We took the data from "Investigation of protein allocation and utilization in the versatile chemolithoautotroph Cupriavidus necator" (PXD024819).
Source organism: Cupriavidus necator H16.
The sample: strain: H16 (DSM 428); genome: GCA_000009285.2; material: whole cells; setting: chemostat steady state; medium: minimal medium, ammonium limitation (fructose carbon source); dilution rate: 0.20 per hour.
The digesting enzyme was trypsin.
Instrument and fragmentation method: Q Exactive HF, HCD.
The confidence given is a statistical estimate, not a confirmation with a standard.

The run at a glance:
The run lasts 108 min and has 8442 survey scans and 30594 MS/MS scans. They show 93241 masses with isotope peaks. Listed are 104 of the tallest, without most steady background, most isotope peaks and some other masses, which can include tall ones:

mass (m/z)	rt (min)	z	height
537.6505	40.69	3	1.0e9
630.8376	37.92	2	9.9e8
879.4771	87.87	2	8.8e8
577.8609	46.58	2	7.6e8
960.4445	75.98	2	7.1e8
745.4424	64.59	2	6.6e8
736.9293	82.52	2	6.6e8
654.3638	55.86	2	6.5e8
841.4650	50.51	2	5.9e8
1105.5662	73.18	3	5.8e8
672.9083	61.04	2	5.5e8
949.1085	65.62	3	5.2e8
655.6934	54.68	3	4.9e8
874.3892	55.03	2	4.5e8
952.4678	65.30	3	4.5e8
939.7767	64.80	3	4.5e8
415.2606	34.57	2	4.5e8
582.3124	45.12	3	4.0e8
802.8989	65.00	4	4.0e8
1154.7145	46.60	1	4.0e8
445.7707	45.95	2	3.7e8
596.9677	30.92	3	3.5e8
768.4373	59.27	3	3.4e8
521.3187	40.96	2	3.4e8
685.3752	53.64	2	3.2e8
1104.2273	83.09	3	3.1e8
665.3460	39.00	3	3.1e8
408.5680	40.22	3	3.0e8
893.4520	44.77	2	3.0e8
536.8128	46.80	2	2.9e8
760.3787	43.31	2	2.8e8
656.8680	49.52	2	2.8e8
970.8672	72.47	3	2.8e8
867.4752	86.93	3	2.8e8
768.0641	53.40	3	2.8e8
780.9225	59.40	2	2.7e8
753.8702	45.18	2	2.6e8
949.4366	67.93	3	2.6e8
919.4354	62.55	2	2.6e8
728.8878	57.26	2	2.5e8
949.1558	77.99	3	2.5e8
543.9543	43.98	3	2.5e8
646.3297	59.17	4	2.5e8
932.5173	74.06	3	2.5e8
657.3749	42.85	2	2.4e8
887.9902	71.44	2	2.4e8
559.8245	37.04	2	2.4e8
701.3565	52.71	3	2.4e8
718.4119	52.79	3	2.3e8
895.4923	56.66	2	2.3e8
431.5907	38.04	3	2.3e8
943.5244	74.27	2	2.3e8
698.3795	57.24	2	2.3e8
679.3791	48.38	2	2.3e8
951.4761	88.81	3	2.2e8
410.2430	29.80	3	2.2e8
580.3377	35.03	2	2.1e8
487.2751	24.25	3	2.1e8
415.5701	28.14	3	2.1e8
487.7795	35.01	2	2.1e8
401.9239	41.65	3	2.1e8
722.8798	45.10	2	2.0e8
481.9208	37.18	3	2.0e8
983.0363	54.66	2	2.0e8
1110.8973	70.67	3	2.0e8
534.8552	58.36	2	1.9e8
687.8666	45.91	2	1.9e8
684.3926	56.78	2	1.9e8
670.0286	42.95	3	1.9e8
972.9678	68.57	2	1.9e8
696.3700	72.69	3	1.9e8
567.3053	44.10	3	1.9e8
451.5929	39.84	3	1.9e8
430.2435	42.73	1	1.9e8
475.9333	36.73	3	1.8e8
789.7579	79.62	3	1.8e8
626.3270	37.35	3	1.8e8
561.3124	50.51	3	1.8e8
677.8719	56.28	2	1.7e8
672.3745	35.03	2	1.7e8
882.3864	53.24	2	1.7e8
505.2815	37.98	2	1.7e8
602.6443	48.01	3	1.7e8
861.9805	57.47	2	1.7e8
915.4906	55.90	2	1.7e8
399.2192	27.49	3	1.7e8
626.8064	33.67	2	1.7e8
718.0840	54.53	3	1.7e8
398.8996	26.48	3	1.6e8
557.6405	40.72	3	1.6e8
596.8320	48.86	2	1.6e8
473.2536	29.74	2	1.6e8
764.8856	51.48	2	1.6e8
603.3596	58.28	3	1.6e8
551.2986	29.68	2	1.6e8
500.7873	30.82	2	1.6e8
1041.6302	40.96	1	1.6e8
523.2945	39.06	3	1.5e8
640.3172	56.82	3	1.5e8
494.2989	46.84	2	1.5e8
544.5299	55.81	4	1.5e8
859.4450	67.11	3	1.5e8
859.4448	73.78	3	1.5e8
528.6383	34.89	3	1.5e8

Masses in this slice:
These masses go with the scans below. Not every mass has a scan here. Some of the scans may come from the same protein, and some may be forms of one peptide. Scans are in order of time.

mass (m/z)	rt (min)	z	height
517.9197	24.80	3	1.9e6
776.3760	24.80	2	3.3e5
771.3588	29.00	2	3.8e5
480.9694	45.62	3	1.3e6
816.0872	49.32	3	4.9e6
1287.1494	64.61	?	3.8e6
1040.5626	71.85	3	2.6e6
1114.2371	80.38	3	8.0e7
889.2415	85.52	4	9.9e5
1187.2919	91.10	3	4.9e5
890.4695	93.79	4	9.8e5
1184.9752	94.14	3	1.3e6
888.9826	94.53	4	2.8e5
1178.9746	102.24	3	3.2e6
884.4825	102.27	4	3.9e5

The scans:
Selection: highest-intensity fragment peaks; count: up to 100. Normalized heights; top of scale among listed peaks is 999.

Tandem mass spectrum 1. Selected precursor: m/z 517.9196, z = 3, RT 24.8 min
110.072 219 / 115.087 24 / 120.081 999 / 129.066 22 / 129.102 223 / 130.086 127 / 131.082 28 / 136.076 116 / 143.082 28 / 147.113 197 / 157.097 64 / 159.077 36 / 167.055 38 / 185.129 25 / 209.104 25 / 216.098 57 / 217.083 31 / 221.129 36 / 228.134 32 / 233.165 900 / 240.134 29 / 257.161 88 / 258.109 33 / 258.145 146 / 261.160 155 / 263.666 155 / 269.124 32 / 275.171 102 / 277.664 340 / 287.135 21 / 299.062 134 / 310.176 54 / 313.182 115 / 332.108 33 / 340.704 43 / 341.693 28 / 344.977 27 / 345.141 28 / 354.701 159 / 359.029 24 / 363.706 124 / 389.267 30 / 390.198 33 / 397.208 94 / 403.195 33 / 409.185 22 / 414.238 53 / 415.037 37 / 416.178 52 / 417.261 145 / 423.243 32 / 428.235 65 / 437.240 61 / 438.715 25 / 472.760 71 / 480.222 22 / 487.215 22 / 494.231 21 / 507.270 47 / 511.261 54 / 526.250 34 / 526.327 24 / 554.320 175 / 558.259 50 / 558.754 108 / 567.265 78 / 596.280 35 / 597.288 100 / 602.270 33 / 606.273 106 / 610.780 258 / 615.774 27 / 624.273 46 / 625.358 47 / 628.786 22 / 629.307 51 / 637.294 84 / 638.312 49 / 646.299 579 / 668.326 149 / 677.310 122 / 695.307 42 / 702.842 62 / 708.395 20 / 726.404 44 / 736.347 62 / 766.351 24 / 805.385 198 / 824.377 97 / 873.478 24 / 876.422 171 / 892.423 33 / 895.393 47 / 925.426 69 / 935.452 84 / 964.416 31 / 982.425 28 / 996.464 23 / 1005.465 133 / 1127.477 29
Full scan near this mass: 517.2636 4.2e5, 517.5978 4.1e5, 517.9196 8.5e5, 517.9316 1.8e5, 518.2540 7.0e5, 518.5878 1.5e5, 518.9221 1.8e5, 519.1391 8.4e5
Putative peptide: FIASQEAHAAESYK 99%
Source protein: Nitronate monooxygenase (nppD, Q0KEX7)
Peak assignments: [(110.072, "imm H"), (115.087, "internal AA-CO"), (120.081, "imm F"), (129.102, "y1-H2O"), (130.086, "y1-NH3"), (131.082, "internal AS-CO"), (136.076, "imm Y"), (143.082, "internal AA"), (147.113, "y1"), (159.077, "internal AS"), (185.129, "internal IA"), (209.104, "internal AH"), (216.098, "internal SQ"), (217.083, "internal ES"), (233.165, "a2"), (258.109, "internal QE"), (261.160, "b2"), (269.124, "internal ASQ-H2O"), (287.135, "internal ASQ"), (310.176, "y2"), (345.141, "internal SQE"), (397.208, "y3"), (403.195, "y7 2+"), (409.185, "internal EAHA"), (416.178, "internal ASQE"), (438.715, "y8 2+"), (494.231, "y9-H2O 2+"), (526.250, "y4"), (558.259, "y10-H2O 2+"), (558.754, "y10-NH3 2+"), (567.265, "y10 2+"), (597.288, "y5"), (602.270, "y11-NH3 2+"), (610.780, "y11 2+"), (637.294, "y12-H2O 2+"), (646.299, "y12 2+"), (668.326, "y6"), (702.842, "y13 2+"), (805.385, "y7"), (876.422, "y8"), (1005.465, "y9")]
Apparently also in the isolation window: RLFHATFASEDQK [z=3] - y2 275.171, y3 390.198, b3 417.261, b4 554.320, y5 606.273, b5 625.358, y6 677.310, b6 726.404, y7 824.377, b7 873.478, y8 925.426, y9 996.464

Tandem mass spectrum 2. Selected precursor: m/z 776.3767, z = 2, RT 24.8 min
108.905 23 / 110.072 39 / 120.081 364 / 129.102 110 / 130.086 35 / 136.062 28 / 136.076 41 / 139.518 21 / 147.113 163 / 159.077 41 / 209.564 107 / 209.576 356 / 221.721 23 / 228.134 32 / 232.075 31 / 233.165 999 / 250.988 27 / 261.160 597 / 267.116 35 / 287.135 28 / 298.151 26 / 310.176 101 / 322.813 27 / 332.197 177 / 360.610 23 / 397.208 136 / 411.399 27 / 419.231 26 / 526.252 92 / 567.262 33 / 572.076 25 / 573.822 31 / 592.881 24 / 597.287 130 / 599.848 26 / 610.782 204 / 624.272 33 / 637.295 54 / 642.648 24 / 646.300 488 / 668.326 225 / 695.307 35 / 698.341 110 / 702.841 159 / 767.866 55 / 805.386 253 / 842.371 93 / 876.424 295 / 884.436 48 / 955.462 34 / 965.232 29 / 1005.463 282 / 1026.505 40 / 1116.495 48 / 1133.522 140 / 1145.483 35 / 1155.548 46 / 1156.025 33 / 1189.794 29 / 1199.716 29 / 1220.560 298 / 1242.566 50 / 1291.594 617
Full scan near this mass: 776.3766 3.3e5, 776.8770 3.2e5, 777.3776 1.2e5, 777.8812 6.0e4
The same neutral mass as scan 1, at another charge and at about the same time. Recurring here: scan 1's y6, y7, y8, y9, y10 2+, y11 2+, y12 2+ and y13 2+.
Putative peptide: FIASQEAHAAESYK 99%
Source protein: Nitronate monooxygenase (nppD, Q0KEX7)
Peak assignments: [(110.072, "imm H"), (120.081, "imm F"), (129.102, "y1-H2O"), (130.086, "y1-NH3"), (136.076, "imm Y"), (147.113, "y1"), (159.077, "internal AS"), (233.165, "a2"), (261.160, "b2"), (287.135, "internal ASQ"), (310.176, "y2"), (332.197, "b3"), (397.208, "y3"), (419.231, "b4"), (526.252, "y4"), (567.262, "y10 2+"), (597.287, "y5"), (610.782, "y11 2+"), (637.295, "y12-H2O 2+"), (646.300, "y12 2+"), (668.326, "y6"), (702.841, "y13 2+"), (767.866, "precursor-NH3 2+"), (805.386, "y7"), (876.424, "y8"), (884.436, "b8"), (955.462, "b9"), (1005.463, "y9"), (1026.505, "b10"), (1116.495, "y10-NH3"), (1133.522, "y10"), (1155.548, "b11"), (1220.560, "y11"), (1242.566, "b12"), (1291.594, "y12")]

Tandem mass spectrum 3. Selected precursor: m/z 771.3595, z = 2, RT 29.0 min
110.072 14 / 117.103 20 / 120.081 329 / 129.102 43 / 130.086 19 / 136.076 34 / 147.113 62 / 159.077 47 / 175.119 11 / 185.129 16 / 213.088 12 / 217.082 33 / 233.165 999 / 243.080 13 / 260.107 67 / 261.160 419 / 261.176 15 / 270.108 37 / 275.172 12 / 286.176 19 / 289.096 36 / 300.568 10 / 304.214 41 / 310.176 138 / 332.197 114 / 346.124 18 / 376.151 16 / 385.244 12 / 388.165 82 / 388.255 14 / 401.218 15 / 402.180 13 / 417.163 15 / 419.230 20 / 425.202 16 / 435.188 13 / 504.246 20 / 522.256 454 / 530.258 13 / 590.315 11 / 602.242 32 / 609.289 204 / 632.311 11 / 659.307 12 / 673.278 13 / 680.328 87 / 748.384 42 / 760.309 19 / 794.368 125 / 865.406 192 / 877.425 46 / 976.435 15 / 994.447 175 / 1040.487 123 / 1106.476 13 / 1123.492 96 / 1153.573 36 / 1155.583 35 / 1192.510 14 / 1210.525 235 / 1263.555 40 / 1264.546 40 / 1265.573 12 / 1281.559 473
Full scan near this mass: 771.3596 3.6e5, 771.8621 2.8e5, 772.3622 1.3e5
Putative peptide: FIASEEANASPDYK 99%
Source protein: a variant or close relative of Nitronate monooxygenase (nppD, Q0KEX7)
Peak assignments: [(120.081, "imm F"), (129.102, "y1-H2O"), (130.086, "y1-NH3"), (136.076, "imm Y"), (147.113, "y1"), (159.077, "internal AS"), (185.129, "internal IA"), (213.088, "internal PD"), (217.082, "internal SE"), (233.165, "a2"), (261.160, "b2"), (310.176, "y2"), (332.197, "b3"), (346.124, "internal SEE"), (376.151, "internal PDY"), (401.218, "b4-H2O"), (417.163, "internal ASEE"), (419.230, "b4"), (425.202, "y3"), (504.246, "y4-H2O"), (522.256, "y4"), (530.258, "b5-H2O"), (609.289, "y5"), (659.307, "b6-H2O"), (680.328, "y6"), (794.368, "y7"), (865.406, "y8"), (976.435, "y9-H2O"), (994.447, "y9"), (1123.492, "y10"), (1192.510, "y11-H2O"), (1210.525, "y11"), (1263.555, "y12-H2O"), (1281.559, "y12")]

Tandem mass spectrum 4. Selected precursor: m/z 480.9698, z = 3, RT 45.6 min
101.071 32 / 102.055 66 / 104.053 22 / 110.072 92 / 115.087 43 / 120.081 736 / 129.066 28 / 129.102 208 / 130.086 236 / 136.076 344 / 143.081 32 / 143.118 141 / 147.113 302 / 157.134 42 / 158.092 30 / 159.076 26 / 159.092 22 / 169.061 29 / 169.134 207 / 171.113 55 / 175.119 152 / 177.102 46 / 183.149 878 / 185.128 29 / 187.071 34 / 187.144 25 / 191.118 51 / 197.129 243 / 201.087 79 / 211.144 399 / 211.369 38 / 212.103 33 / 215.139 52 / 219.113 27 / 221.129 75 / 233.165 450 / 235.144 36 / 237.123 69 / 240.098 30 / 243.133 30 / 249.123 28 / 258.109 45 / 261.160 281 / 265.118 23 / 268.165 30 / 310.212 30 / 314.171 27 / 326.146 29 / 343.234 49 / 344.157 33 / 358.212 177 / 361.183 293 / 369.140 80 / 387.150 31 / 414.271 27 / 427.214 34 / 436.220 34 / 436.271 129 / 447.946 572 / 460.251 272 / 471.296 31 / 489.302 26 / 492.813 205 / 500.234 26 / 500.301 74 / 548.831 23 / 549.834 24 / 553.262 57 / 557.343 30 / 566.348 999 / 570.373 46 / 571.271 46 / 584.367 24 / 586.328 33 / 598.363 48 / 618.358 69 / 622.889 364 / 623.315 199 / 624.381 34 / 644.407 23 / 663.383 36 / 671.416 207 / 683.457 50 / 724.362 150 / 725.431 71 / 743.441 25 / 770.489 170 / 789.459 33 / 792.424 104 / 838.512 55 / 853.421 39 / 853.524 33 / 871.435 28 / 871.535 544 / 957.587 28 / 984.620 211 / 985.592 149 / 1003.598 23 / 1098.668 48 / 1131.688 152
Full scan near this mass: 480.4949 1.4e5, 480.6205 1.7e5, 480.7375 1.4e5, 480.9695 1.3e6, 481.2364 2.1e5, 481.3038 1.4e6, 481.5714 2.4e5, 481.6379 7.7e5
Putative peptide: VPIFITSLRAPVK 99%
Source protein: Nitronate monooxygenase (nppD, Q0KEX7)
Peak assignments: [(120.081, "imm F"), (129.102, "y1-H2O"), (130.086, "y1-NH3"), (147.113, "y1"), (169.134, "a2"), (183.149, "internal PI-CO"), (187.144, "internal IT-CO"), (197.129, "b2"), (211.144, "internal PI"), (215.139, "internal IT"), (233.165, "internal IF-CO"), (261.160, "internal IF"), (268.165, "internal APV"), (310.212, "b3"), (343.234, "y3"), (358.212, "internal PIF"), (414.271, "y4"), (436.271, "y8 2+"), (447.946, "y12 3+"), (471.296, "internal PIFI"), (492.813, "y9 2+"), (549.834, "b10 2+"), (557.343, "y10-H2O 2+"), (566.348, "y10 2+"), (598.363, "b11 2+"), (622.889, "y11 2+"), (671.416, "b6"), (683.457, "y6"), (770.489, "y7"), (853.524, "b8-H2O"), (871.535, "b8"), (984.620, "y9"), (1098.668, "b10"), (1131.688, "y10")]

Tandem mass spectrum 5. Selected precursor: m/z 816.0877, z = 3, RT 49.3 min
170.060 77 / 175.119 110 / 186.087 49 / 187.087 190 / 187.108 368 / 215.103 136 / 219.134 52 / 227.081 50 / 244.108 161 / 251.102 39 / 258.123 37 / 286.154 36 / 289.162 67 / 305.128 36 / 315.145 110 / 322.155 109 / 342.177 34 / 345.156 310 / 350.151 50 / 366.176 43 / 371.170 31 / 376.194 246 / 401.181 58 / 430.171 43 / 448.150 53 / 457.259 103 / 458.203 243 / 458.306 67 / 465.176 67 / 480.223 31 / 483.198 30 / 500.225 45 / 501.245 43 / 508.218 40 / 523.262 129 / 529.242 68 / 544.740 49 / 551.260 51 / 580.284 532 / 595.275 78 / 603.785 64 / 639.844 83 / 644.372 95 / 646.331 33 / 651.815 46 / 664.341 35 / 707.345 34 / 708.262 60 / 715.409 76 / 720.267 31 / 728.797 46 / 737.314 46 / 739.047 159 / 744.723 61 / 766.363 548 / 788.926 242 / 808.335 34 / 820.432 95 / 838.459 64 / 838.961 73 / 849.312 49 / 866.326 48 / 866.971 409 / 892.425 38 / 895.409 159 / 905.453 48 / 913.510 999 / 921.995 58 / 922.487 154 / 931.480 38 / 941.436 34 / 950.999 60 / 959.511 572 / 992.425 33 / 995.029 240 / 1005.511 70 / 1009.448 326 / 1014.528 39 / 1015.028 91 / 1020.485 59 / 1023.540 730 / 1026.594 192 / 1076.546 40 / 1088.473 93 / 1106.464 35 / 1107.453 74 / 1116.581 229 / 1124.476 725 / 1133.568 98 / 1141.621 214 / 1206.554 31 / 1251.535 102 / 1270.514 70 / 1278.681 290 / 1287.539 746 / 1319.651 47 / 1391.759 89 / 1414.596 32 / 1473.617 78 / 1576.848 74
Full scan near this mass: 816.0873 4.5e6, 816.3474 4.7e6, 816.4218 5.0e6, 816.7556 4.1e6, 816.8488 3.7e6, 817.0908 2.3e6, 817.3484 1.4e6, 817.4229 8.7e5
Putative peptide: DVWGAGQGVGQIHDIPTAGEIVAR 99%
Source protein: Nitronate monooxygenase (nppD, Q0KEX7)
Peak assignments: [(175.119, "y1"), (186.087, "internal GQ"), (187.108, "a2"), (215.103, "b2"), (244.108, "internal WG"), (286.154, "internal VW"), (315.145, "internal WGA"), (342.177, "internal GQGV"), (366.176, "internal IHD"), (401.181, "b3"), (457.259, "y9 2+"), (458.203, "b4"), (458.306, "y4"), (501.245, "a5"), (529.242, "b5"), (639.844, "y12 2+"), (644.372, "y6"), (715.409, "y7"), (744.723, "y22 3+"), (788.926, "y15 2+"), (838.459, "y16 2+"), (838.961, "y16 2+ 13C"), (866.971, "y17 2+"), (913.510, "y9"), (921.995, "y18-H2O 2+"), (922.487, "y18-NH3 2+"), (950.999, "y19-NH3 2+"), (959.511, "y19 2+"), (995.029, "y20 2+"), (1014.528, "y21-H2O 2+"), (1015.028, "y21-NH3 2+"), (1023.540, "y21 2+"), (1026.594, "y10"), (1116.581, "y22 2+"), (1141.621, "y11"), (1278.681, "y12"), (1391.759, "y13"), (1576.848, "y15")]

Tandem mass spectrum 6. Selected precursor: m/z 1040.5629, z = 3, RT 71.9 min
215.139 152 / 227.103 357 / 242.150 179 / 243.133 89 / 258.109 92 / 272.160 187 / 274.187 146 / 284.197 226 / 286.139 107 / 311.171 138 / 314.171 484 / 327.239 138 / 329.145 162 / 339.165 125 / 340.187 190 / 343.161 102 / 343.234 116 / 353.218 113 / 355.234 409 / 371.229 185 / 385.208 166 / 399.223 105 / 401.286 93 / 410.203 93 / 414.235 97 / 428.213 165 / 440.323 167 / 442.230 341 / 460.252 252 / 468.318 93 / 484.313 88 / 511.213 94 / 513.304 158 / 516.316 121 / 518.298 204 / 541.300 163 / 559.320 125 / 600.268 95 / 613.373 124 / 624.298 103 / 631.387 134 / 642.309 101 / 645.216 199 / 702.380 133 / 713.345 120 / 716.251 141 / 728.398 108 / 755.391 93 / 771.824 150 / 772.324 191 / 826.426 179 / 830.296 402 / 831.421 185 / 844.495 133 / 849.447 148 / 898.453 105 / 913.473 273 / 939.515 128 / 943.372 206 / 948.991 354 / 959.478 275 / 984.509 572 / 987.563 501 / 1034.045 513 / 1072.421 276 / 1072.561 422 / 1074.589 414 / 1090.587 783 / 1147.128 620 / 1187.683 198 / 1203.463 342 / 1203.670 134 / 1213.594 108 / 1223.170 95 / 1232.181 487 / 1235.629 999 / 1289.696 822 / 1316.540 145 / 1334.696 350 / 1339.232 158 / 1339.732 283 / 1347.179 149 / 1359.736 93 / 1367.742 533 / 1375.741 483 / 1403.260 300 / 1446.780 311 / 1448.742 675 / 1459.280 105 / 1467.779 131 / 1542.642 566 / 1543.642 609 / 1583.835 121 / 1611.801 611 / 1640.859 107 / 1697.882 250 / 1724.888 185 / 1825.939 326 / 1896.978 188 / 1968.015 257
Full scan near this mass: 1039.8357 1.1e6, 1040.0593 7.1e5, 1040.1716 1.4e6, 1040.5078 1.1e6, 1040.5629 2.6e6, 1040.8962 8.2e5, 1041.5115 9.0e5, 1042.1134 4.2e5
Putative peptide: AIEAGVDGLILVAAGAGGHAGMLSPFALVGEVR at M+1 99%
Source protein: Nitronate monooxygenase (nppD, Q0KEX7)
Peak assignments: [(215.139, "internal IE-CO"), (242.150, "internal VAA"), (243.133, "internal IE"), (258.109, "internal EAG"), (274.187, "y2"), (284.197, "internal GLI"), (286.139, "internal DGL"), (314.171, "b3"), (329.145, "internal GVDG"), (343.161, "internal AGVD"), (355.234, "internal LVAA"), (385.208, "b4"), (399.223, "internal DGLI"), (414.235, "a5"), (442.230, "b5"), (460.252, "y4"), (513.304, "a6"), (541.300, "b6"), (559.320, "y5"), (713.345, "b8"), (826.426, "b9"), (849.447, "y17 2+"), (913.473, "y19 2+"), (939.515, "b10"), (948.991, "y20 2+"), (984.509, "y21 2+"), (987.563, "y9"), (1034.045, "y22 2+"), (1074.589, "y10"), (1090.587, "y23 2+"), (1147.128, "y24 2+"), (1187.683, "y11"), (1203.670, "y25 2+"), (1223.170, "y26-H2O 2+"), (1232.181, "y26 2+"), (1289.696, "y27 2+"), (1339.232, "y28 2+"), (1339.732, "y28 2+ 13C"), (1367.742, "y29 2+"), (1375.741, "y13"), (1403.260, "y30 2+"), (1446.780, "y14"), (1459.280, "y31-NH3 2+"), (1467.779, "y31 2+"), (1583.835, "y15"), (1640.859, "y16"), (1697.882, "y17"), (1825.939, "y19"), (1896.978, "y20"), (1968.015, "y21")]

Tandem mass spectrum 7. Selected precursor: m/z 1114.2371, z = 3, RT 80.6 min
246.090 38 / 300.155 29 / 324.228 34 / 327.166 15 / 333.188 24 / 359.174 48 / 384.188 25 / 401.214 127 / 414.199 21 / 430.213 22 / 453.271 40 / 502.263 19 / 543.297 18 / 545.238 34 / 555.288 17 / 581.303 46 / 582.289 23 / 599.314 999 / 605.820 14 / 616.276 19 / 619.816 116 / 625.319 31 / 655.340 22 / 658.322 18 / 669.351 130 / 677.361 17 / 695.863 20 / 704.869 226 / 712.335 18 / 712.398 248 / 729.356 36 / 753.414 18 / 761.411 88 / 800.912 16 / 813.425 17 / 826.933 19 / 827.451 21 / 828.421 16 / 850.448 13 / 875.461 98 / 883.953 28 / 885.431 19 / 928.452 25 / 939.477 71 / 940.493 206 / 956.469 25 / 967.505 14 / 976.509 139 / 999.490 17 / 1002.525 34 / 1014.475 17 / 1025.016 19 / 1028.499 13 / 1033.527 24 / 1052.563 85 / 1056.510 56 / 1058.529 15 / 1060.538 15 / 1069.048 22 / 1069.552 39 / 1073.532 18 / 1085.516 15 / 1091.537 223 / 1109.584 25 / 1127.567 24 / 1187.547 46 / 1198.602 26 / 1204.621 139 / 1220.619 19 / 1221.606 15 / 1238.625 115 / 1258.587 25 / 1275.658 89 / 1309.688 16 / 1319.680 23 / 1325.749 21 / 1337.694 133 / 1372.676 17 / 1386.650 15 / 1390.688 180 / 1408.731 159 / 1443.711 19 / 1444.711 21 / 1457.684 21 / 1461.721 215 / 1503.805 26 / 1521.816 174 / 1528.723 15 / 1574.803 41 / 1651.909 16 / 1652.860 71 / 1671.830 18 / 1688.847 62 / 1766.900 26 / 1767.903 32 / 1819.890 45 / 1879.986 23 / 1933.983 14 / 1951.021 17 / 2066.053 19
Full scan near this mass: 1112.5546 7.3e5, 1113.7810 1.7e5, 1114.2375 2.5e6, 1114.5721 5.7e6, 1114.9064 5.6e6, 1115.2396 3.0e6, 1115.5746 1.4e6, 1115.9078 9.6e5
Putative peptide: IFDGPIALSGSIATGEAVLAAQAMGADFAYVGTR 90%
Source protein: Nitronate monooxygenase (nppD, Q0KEX7)
Peak assignments: [(333.188, "y3"), (813.425, "y7"), (928.452, "y8"), (999.490, "y9"), (1056.510, "y10"), (1187.547, "y11"), (1258.587, "y12"), (1386.650, "y13"), (1457.684, "y14"), (1528.723, "y15")]

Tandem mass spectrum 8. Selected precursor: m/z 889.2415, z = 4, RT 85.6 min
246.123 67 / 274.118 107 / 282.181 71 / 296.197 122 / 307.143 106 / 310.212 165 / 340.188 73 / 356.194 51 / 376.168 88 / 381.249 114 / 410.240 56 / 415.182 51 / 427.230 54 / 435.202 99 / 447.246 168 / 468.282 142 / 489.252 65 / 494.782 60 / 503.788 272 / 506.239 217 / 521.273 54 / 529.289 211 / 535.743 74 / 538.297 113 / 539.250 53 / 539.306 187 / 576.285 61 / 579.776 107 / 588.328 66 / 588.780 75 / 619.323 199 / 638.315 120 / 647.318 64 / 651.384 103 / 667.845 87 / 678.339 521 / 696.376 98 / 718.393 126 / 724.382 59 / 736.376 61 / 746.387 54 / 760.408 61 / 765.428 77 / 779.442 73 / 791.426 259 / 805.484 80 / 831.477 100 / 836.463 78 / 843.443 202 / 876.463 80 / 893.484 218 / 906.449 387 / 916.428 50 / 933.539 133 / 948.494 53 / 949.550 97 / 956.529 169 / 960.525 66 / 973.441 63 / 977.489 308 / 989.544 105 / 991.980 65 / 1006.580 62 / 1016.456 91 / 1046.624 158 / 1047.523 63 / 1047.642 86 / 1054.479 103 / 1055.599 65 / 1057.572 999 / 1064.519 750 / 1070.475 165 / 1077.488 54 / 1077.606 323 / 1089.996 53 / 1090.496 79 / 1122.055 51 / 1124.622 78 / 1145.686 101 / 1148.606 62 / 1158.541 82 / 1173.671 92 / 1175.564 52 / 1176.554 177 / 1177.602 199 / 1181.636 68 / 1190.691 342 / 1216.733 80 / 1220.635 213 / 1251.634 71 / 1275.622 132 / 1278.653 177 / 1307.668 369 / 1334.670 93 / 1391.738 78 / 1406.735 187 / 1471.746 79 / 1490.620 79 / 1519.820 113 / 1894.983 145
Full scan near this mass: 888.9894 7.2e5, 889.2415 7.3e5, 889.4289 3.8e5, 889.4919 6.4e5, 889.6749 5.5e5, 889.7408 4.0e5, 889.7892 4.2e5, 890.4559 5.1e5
Putative peptide: QLPQALQNLALPVIASPMFIVSYPELVLAQC[Carbamidomethyl]K at M+2 98%
Source protein: Nitronate monooxygenase (nppD, Q0KEX7)
Peak assignments: [(282.181, "internal ALP"), (307.143, "y2"), (310.212, "internal LPV"), (340.188, "internal PEL"), (356.194, "internal LQN"), (376.168, "internal PMF"), (381.249, "internal ALPV"), (410.240, "internal LPQA"), (427.230, "internal ALQN"), (435.202, "y3"), (468.282, "internal PVIAS"), (489.252, "internal PMFI"), (506.239, "y4"), (521.273, "b5-NH3"), (529.289, "y9 2+"), (538.297, "b5"), (619.323, "y5"), (651.384, "b6"), (718.393, "y6"), (760.408, "y13 2+"), (779.442, "b7"), (831.477, "y7"), (876.463, "b8-NH3"), (893.484, "b8"), (960.525, "y8"), (989.544, "b9-NH3"), (1057.572, "y9"), (1077.606, "b10"), (1173.671, "b11-NH3"), (1181.636, "y21 2+"), (1190.691, "b11"), (1220.635, "y10"), (1307.668, "y11"), (1406.735, "y12"), (1519.820, "y13"), (1894.983, "y16")]

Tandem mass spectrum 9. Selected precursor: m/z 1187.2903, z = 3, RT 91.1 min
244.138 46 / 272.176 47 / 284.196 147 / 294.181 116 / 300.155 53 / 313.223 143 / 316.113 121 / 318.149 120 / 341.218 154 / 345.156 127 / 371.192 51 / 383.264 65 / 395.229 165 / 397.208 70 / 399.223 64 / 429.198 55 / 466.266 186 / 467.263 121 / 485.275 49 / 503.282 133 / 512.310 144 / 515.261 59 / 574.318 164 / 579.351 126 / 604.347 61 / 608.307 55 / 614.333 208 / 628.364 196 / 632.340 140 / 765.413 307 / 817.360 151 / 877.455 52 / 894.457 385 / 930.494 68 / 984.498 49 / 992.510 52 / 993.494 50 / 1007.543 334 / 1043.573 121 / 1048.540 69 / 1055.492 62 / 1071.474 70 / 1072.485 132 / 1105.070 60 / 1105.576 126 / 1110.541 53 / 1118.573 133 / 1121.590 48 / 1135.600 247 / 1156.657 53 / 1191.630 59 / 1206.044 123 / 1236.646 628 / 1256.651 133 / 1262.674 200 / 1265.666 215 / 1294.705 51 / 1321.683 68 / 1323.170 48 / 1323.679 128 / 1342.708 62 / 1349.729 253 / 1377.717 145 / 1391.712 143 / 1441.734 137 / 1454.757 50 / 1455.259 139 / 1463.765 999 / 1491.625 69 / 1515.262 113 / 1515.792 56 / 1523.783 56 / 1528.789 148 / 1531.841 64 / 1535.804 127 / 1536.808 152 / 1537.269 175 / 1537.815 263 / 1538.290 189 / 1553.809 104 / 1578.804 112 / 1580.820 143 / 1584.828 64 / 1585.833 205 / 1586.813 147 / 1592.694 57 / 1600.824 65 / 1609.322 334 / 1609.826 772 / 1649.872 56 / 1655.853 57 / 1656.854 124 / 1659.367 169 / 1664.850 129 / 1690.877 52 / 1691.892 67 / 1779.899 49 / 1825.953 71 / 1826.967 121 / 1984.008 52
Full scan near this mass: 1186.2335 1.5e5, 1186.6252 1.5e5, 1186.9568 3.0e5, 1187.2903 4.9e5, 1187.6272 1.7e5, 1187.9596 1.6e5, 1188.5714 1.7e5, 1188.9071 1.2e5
Putative peptide: AGIVGSFPALN[Deamidated]ARPAELLDEWLTQIEGELATFK at M+2 90%
Source protein: Nitronate monooxygenase (nppD, Q0KEX7)
Peak assignments: [(294.181, "y2"), (300.155, "internal ALN[Deamidated]"), (313.223, "a4"), (316.113, "internal EGE"), (341.218, "b4"), (371.192, "internal QIE"), (395.229, "y3"), (397.208, "internal PALN[Deamidated]"), (429.198, "internal IEGE"), (466.266, "y4"), (467.263, "b6-H2O"), (485.275, "b6"), (579.351, "y5"), (604.347, "a7"), (614.333, "b7-H2O"), (632.340, "b7"), (765.413, "y7"), (894.457, "y8"), (1007.543, "y9"), (1105.070, "b21 2+"), (1105.576, "b21 2+ 13C"), (1118.573, "y10-NH3"), (1135.600, "y10"), (1236.646, "y11"), (1256.651, "y22-H2O 2+"), (1265.666, "y22 2+"), (1323.170, "y23 2+"), (1323.679, "y23 2+ 13C"), (1349.729, "y12"), (1454.757, "y26-H2O 2+"), (1455.259, "y26-NH3 2+"), (1463.765, "y26 2+"), (1528.789, "y27-NH3 2+"), (1535.804, "y13"), (1536.808, "y13 13C"), (1537.815, "y13 13C2"), (1538.290, "b29-NH3 2+"), (1580.820, "y28 2+"), (1600.824, "y29-NH3 2+"), (1609.322, "y29 2+"), (1609.826, "y29 2+ 13C"), (1664.850, "y14")]

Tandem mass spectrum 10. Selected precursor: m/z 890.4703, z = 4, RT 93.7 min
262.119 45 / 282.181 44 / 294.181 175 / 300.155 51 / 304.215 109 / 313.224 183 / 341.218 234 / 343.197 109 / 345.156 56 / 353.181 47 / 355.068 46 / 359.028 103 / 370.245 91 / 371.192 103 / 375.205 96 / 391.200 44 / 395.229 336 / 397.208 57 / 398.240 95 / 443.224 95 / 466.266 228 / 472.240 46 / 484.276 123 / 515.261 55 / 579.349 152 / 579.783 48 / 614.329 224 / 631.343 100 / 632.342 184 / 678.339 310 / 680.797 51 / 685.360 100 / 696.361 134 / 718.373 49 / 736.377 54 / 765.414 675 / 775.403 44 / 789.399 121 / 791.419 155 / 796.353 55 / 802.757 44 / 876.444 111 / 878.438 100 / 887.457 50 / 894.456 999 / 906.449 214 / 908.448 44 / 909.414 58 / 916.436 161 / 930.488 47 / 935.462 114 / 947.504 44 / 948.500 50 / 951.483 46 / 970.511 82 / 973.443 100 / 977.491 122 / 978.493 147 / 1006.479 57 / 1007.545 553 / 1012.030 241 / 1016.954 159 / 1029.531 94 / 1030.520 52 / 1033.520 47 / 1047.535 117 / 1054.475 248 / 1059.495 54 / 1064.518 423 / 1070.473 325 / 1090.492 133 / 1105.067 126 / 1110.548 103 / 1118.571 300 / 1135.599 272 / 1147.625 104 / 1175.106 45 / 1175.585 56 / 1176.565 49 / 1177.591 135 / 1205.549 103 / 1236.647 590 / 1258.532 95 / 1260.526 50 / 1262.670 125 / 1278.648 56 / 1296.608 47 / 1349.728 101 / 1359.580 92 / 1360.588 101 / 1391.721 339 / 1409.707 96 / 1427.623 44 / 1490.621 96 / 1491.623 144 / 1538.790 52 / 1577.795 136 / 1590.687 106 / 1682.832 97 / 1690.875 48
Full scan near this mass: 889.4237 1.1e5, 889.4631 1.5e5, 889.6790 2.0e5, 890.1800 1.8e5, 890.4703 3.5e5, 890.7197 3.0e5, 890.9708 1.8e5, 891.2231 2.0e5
Putative peptide: AGIVGSFPALN[Deamidated]ARPAELLDEWLTQIEGELATFK at M+1 90%
Source protein: Nitronate monooxygenase (nppD, Q0KEX7)
Peak assignments: [(282.181, "internal PAL"), (294.181, "y2"), (300.155, "internal ALN[Deamidated]"), (313.224, "a4"), (341.218, "b4"), (343.197, "internal LTQ"), (353.181, "internal QIE-H2O"), (370.245, "a5"), (371.192, "internal QIE"), (391.200, "internal VGSF"), (395.229, "y3"), (397.208, "internal PALN[Deamidated]"), (398.240, "b5"), (466.266, "y4"), (472.240, "internal TQIE"), (579.349, "y5"), (614.329, "b7-H2O"), (632.342, "b7"), (765.414, "y7"), (876.444, "y8-H2O"), (894.456, "y8"), (947.504, "b19 2+"), (1007.545, "y9"), (1012.030, "b20 2+"), (1105.067, "b21 2+"), (1118.571, "y10-NH3"), (1135.599, "y10"), (1236.647, "y11"), (1349.728, "y12")]

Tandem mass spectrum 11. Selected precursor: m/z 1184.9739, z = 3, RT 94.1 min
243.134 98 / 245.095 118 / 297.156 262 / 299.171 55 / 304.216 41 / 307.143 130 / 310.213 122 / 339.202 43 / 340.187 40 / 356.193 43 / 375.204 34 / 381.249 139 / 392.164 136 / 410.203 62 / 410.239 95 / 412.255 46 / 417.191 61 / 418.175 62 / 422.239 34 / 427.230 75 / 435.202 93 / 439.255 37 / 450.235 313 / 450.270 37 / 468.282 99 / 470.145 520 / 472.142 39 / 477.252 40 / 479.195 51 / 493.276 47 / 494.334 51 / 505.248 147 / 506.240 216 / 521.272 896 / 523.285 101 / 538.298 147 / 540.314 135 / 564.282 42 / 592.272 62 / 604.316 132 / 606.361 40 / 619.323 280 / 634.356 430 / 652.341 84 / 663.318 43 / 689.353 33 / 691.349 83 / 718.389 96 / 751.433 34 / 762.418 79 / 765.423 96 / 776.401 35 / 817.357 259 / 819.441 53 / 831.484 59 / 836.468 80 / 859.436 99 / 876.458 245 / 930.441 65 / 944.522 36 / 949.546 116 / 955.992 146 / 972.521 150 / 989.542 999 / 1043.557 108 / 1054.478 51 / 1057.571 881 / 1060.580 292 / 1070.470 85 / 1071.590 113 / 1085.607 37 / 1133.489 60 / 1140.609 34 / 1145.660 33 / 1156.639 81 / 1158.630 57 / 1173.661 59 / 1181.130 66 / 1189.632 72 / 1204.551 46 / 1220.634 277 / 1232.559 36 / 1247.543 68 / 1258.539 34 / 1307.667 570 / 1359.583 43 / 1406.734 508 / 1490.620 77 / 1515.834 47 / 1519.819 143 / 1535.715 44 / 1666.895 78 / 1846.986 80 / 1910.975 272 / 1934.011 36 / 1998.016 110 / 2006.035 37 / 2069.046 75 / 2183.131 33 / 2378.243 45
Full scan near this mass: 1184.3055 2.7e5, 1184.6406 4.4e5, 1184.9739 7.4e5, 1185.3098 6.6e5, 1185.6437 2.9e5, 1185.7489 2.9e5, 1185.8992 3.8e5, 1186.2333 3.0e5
Putative peptide: Q[Deamidated]LPQALQNLALPVIASPMFIVSYPELVLAQC[Carbamidomethyl]K 80% or QLPQALQN[Deamidated]LALPVIASPMFIVSYPELVLAQC[Carbamidomethyl]K 5% or another sequence or form 15%
Source protein: Nitronate monooxygenase (nppD, Q0KEX7)
Peak assignments (first sequence): [(243.134, "b2"), (297.156, "internal PQA"), (299.171, "internal NLA"), (307.143, "y2"), (310.213, "internal LPV"), (339.202, "internal LPQ"), (340.187, "b3"), (356.193, "internal LQN"), (381.249, "internal ALPV"), (410.239, "internal LPQA"), (412.255, "internal NLAL"), (417.191, "y3-H2O"), (418.175, "y3-NH3"), (427.230, "internal ALQN"), (435.202, "y3"), (439.255, "internal PELV"), (450.235, "b4-H2O"), (468.282, "internal PVIAS"), (506.240, "y4"), (521.272, "b5-H2O"), (538.298, "internal PQALQ"), (619.323, "y5"), (634.356, "b6-H2O"), (652.341, "internal PQALQN"), (718.389, "y6"), (762.418, "b7-H2O"), (876.458, "b8-H2O"), (989.542, "b9-H2O"), (1057.571, "y9"), (1060.580, "b10-H2O"), (1173.661, "b11-H2O"), (1220.634, "y10"), (1307.667, "y11"), (1406.734, "y12"), (1519.819, "y13"), (1666.895, "y14")]

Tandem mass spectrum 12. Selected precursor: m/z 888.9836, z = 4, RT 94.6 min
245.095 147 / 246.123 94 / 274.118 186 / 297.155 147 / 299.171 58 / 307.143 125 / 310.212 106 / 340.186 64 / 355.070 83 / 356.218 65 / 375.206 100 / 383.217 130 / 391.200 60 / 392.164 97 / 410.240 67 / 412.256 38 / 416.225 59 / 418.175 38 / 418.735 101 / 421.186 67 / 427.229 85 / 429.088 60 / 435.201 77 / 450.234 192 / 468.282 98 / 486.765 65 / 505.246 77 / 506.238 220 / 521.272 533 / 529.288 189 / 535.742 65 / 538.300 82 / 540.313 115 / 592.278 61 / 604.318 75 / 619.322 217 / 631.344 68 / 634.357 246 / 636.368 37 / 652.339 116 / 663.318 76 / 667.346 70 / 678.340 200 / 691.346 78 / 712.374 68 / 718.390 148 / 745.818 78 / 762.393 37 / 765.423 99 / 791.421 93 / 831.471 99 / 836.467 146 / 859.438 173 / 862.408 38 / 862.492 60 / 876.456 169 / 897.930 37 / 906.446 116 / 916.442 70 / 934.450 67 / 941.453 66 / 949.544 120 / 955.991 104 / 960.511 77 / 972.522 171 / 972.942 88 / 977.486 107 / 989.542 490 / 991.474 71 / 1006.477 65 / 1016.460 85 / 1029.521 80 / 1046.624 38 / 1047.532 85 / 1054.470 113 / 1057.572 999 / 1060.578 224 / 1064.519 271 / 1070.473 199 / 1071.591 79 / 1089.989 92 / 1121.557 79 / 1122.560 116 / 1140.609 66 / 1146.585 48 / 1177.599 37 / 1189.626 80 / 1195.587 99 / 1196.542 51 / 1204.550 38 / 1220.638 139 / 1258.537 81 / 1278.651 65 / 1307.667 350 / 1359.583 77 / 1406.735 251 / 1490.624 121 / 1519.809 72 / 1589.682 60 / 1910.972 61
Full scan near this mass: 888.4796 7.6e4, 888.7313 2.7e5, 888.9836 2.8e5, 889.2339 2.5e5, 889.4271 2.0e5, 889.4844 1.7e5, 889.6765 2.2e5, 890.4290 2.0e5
Putative peptide: Q[Deamidated]LPQALQNLALPVIASPMFIVSYPELVLAQC[Carbamidomethyl]K 80% or QLPQALQN[Deamidated]LALPVIASPMFIVSYPELVLAQC[Carbamidomethyl]K 10% or another sequence or form 10%
Source protein: Nitronate monooxygenase (nppD, Q0KEX7)
Peak assignments (first sequence): [(297.155, "internal PQA"), (299.171, "internal NLA"), (307.143, "y2"), (310.212, "internal LPV"), (340.186, "b3"), (410.240, "internal LPQA"), (412.256, "internal NLAL"), (418.175, "y3-NH3"), (427.229, "internal ALQN"), (435.201, "y3"), (450.234, "b4-H2O"), (468.282, "internal PVIAS"), (506.238, "y4"), (521.272, "b5-H2O"), (529.288, "y9 2+"), (538.300, "internal PQALQ"), (619.322, "y5"), (634.357, "b6-H2O"), (652.339, "internal PQALQN"), (718.390, "y6"), (831.471, "y7"), (876.456, "b8-H2O"), (960.511, "y8"), (989.542, "b9-H2O"), (1057.572, "y9"), (1060.578, "b10-H2O"), (1220.638, "y10"), (1307.667, "y11"), (1406.735, "y12"), (1519.809, "y13")]

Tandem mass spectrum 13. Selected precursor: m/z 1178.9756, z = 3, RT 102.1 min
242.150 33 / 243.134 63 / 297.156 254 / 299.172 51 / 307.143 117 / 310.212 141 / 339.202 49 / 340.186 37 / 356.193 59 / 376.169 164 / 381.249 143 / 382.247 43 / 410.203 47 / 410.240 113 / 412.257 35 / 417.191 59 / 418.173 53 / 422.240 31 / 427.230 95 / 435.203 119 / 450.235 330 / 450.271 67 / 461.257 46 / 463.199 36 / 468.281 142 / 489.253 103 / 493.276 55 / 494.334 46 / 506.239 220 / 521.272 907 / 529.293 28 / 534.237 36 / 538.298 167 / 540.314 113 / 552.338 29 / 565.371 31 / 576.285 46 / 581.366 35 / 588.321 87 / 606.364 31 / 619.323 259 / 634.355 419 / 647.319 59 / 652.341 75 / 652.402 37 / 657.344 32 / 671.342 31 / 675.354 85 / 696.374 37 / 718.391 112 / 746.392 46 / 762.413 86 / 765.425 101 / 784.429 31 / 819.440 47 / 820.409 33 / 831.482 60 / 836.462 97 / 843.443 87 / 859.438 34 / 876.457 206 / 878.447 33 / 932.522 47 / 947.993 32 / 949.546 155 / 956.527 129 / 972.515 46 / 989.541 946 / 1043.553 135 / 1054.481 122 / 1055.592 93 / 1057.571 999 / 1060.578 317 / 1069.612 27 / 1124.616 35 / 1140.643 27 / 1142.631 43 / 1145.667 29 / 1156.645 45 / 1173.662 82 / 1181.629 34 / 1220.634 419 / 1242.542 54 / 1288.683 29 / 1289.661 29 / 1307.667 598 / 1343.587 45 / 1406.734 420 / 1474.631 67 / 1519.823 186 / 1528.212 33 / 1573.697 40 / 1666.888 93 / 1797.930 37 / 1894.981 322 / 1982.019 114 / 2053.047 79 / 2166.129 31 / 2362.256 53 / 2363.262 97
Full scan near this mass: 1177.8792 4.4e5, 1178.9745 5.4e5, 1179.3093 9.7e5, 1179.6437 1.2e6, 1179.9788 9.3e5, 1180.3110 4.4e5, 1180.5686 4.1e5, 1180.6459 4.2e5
Putative peptide: [Gln->pyro-Glu]-QLPQALQNLALPVIASPMFIVSYPELVLAQC[Carbamidomethyl]K 99%
Source protein: Nitronate monooxygenase (nppD, Q0KEX7)
Peak assignments: [(242.150, "internal LQ"), (243.134, "internal EL"), (297.156, "internal PQA"), (299.172, "internal NLA"), (307.143, "y2"), (310.212, "internal LPV"), (339.202, "internal LPQ"), (340.186, "internal PEL"), (356.193, "internal LQN"), (376.169, "internal PMF"), (381.249, "internal ALPV"), (410.240, "internal LPQA"), (412.257, "internal NLAL"), (417.191, "y3-H2O"), (418.173, "y3-NH3"), (422.240, "a4"), (427.230, "internal ALQN"), (435.203, "y3"), (450.235, "b4"), (463.199, "internal SPMF"), (468.281, "internal PVIAS"), (489.253, "internal PMFI"), (493.276, "a5"), (506.239, "y4"), (521.272, "b5"), (529.293, "y9 2+"), (538.298, "internal PQALQ"), (552.338, "internal PELVL"), (588.321, "internal PMFIV"), (606.364, "a6"), (619.323, "y5"), (634.355, "b6"), (652.341, "internal PQALQN"), (675.354, "internal PMFIVS"), (718.391, "y6"), (762.413, "b7"), (831.482, "y7"), (859.438, "b8-NH3"), (876.457, "b8"), (947.993, "y16 2+"), (972.515, "b9-NH3"), (989.541, "b9"), (1043.553, "b10-NH3"), (1057.571, "y9"), (1060.578, "b10"), (1145.667, "a11"), (1156.645, "b11-NH3"), (1173.662, "b11"), (1181.629, "y21 2+"), (1220.634, "y10"), (1289.661, "y11-H2O"), (1307.667, "y11"), (1406.734, "y12"), (1519.823, "y13"), (1666.888, "y14"), (1797.930, "y15"), (1894.981, "y16"), (1982.019, "y17"), (2053.047, "y18"), (2166.129, "y19"), (2362.256, "y21"), (2363.262, "y21 13C")]

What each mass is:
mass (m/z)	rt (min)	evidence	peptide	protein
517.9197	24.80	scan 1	FIASQEAHAAESYK	nppD
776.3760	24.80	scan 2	FIASQEAHAAESYK	nppD
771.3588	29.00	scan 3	FIASEEANASPDYK	a variant or close relative of nppD
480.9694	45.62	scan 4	VPIFITSLRAPVK	nppD
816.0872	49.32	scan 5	DVWGAGQGVGQIHDIPTAGEIVAR	nppD
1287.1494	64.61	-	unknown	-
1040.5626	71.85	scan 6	AIEAGVDGLILVAAGAGGHAGMLSPFALVGEVR at M+1	nppD
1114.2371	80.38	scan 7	IFDGPIALSGSIATGEAVLAAQAMGADFAYVGTR	nppD
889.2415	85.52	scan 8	QLPQALQNLALPVIASPMFIVSYPELVLAQC[Carbamidomethyl]K at M+2	nppD
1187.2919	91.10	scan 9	AGIVGSFPALN[Deamidated]ARPAELLDEWLTQIEGELATFK at M+2	nppD
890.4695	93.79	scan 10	AGIVGSFPALN[Deamidated]ARPAELLDEWLTQIEGELATFK at M+1	nppD
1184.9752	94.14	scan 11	Q[Deamidated]LPQALQNLALPVIASPMFIVSYPELVLAQC[Carbamidomethyl]K (uncertain)	nppD
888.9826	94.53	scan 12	Q[Deamidated]LPQALQNLALPVIASPMFIVSYPELVLAQC[Carbamidomethyl]K (uncertain)	nppD
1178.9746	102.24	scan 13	[Gln->pyro-Glu]-QLPQALQNLALPVIASPMFIVSYPELVLAQC[Carbamidomethyl]K	nppD
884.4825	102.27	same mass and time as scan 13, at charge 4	[Gln->pyro-Glu]-QLPQALQNLALPVIASPMFIVSYPELVLAQC[Carbamidomethyl]K	nppD

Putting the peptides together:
- Scans 1, 2, 3, 4, 5, 6, 7, 8, 9, 10, 11, 12 and 13: 8 peptides of Nitronate monooxygenase (nppD, Q0KEX7) or of its close relatives.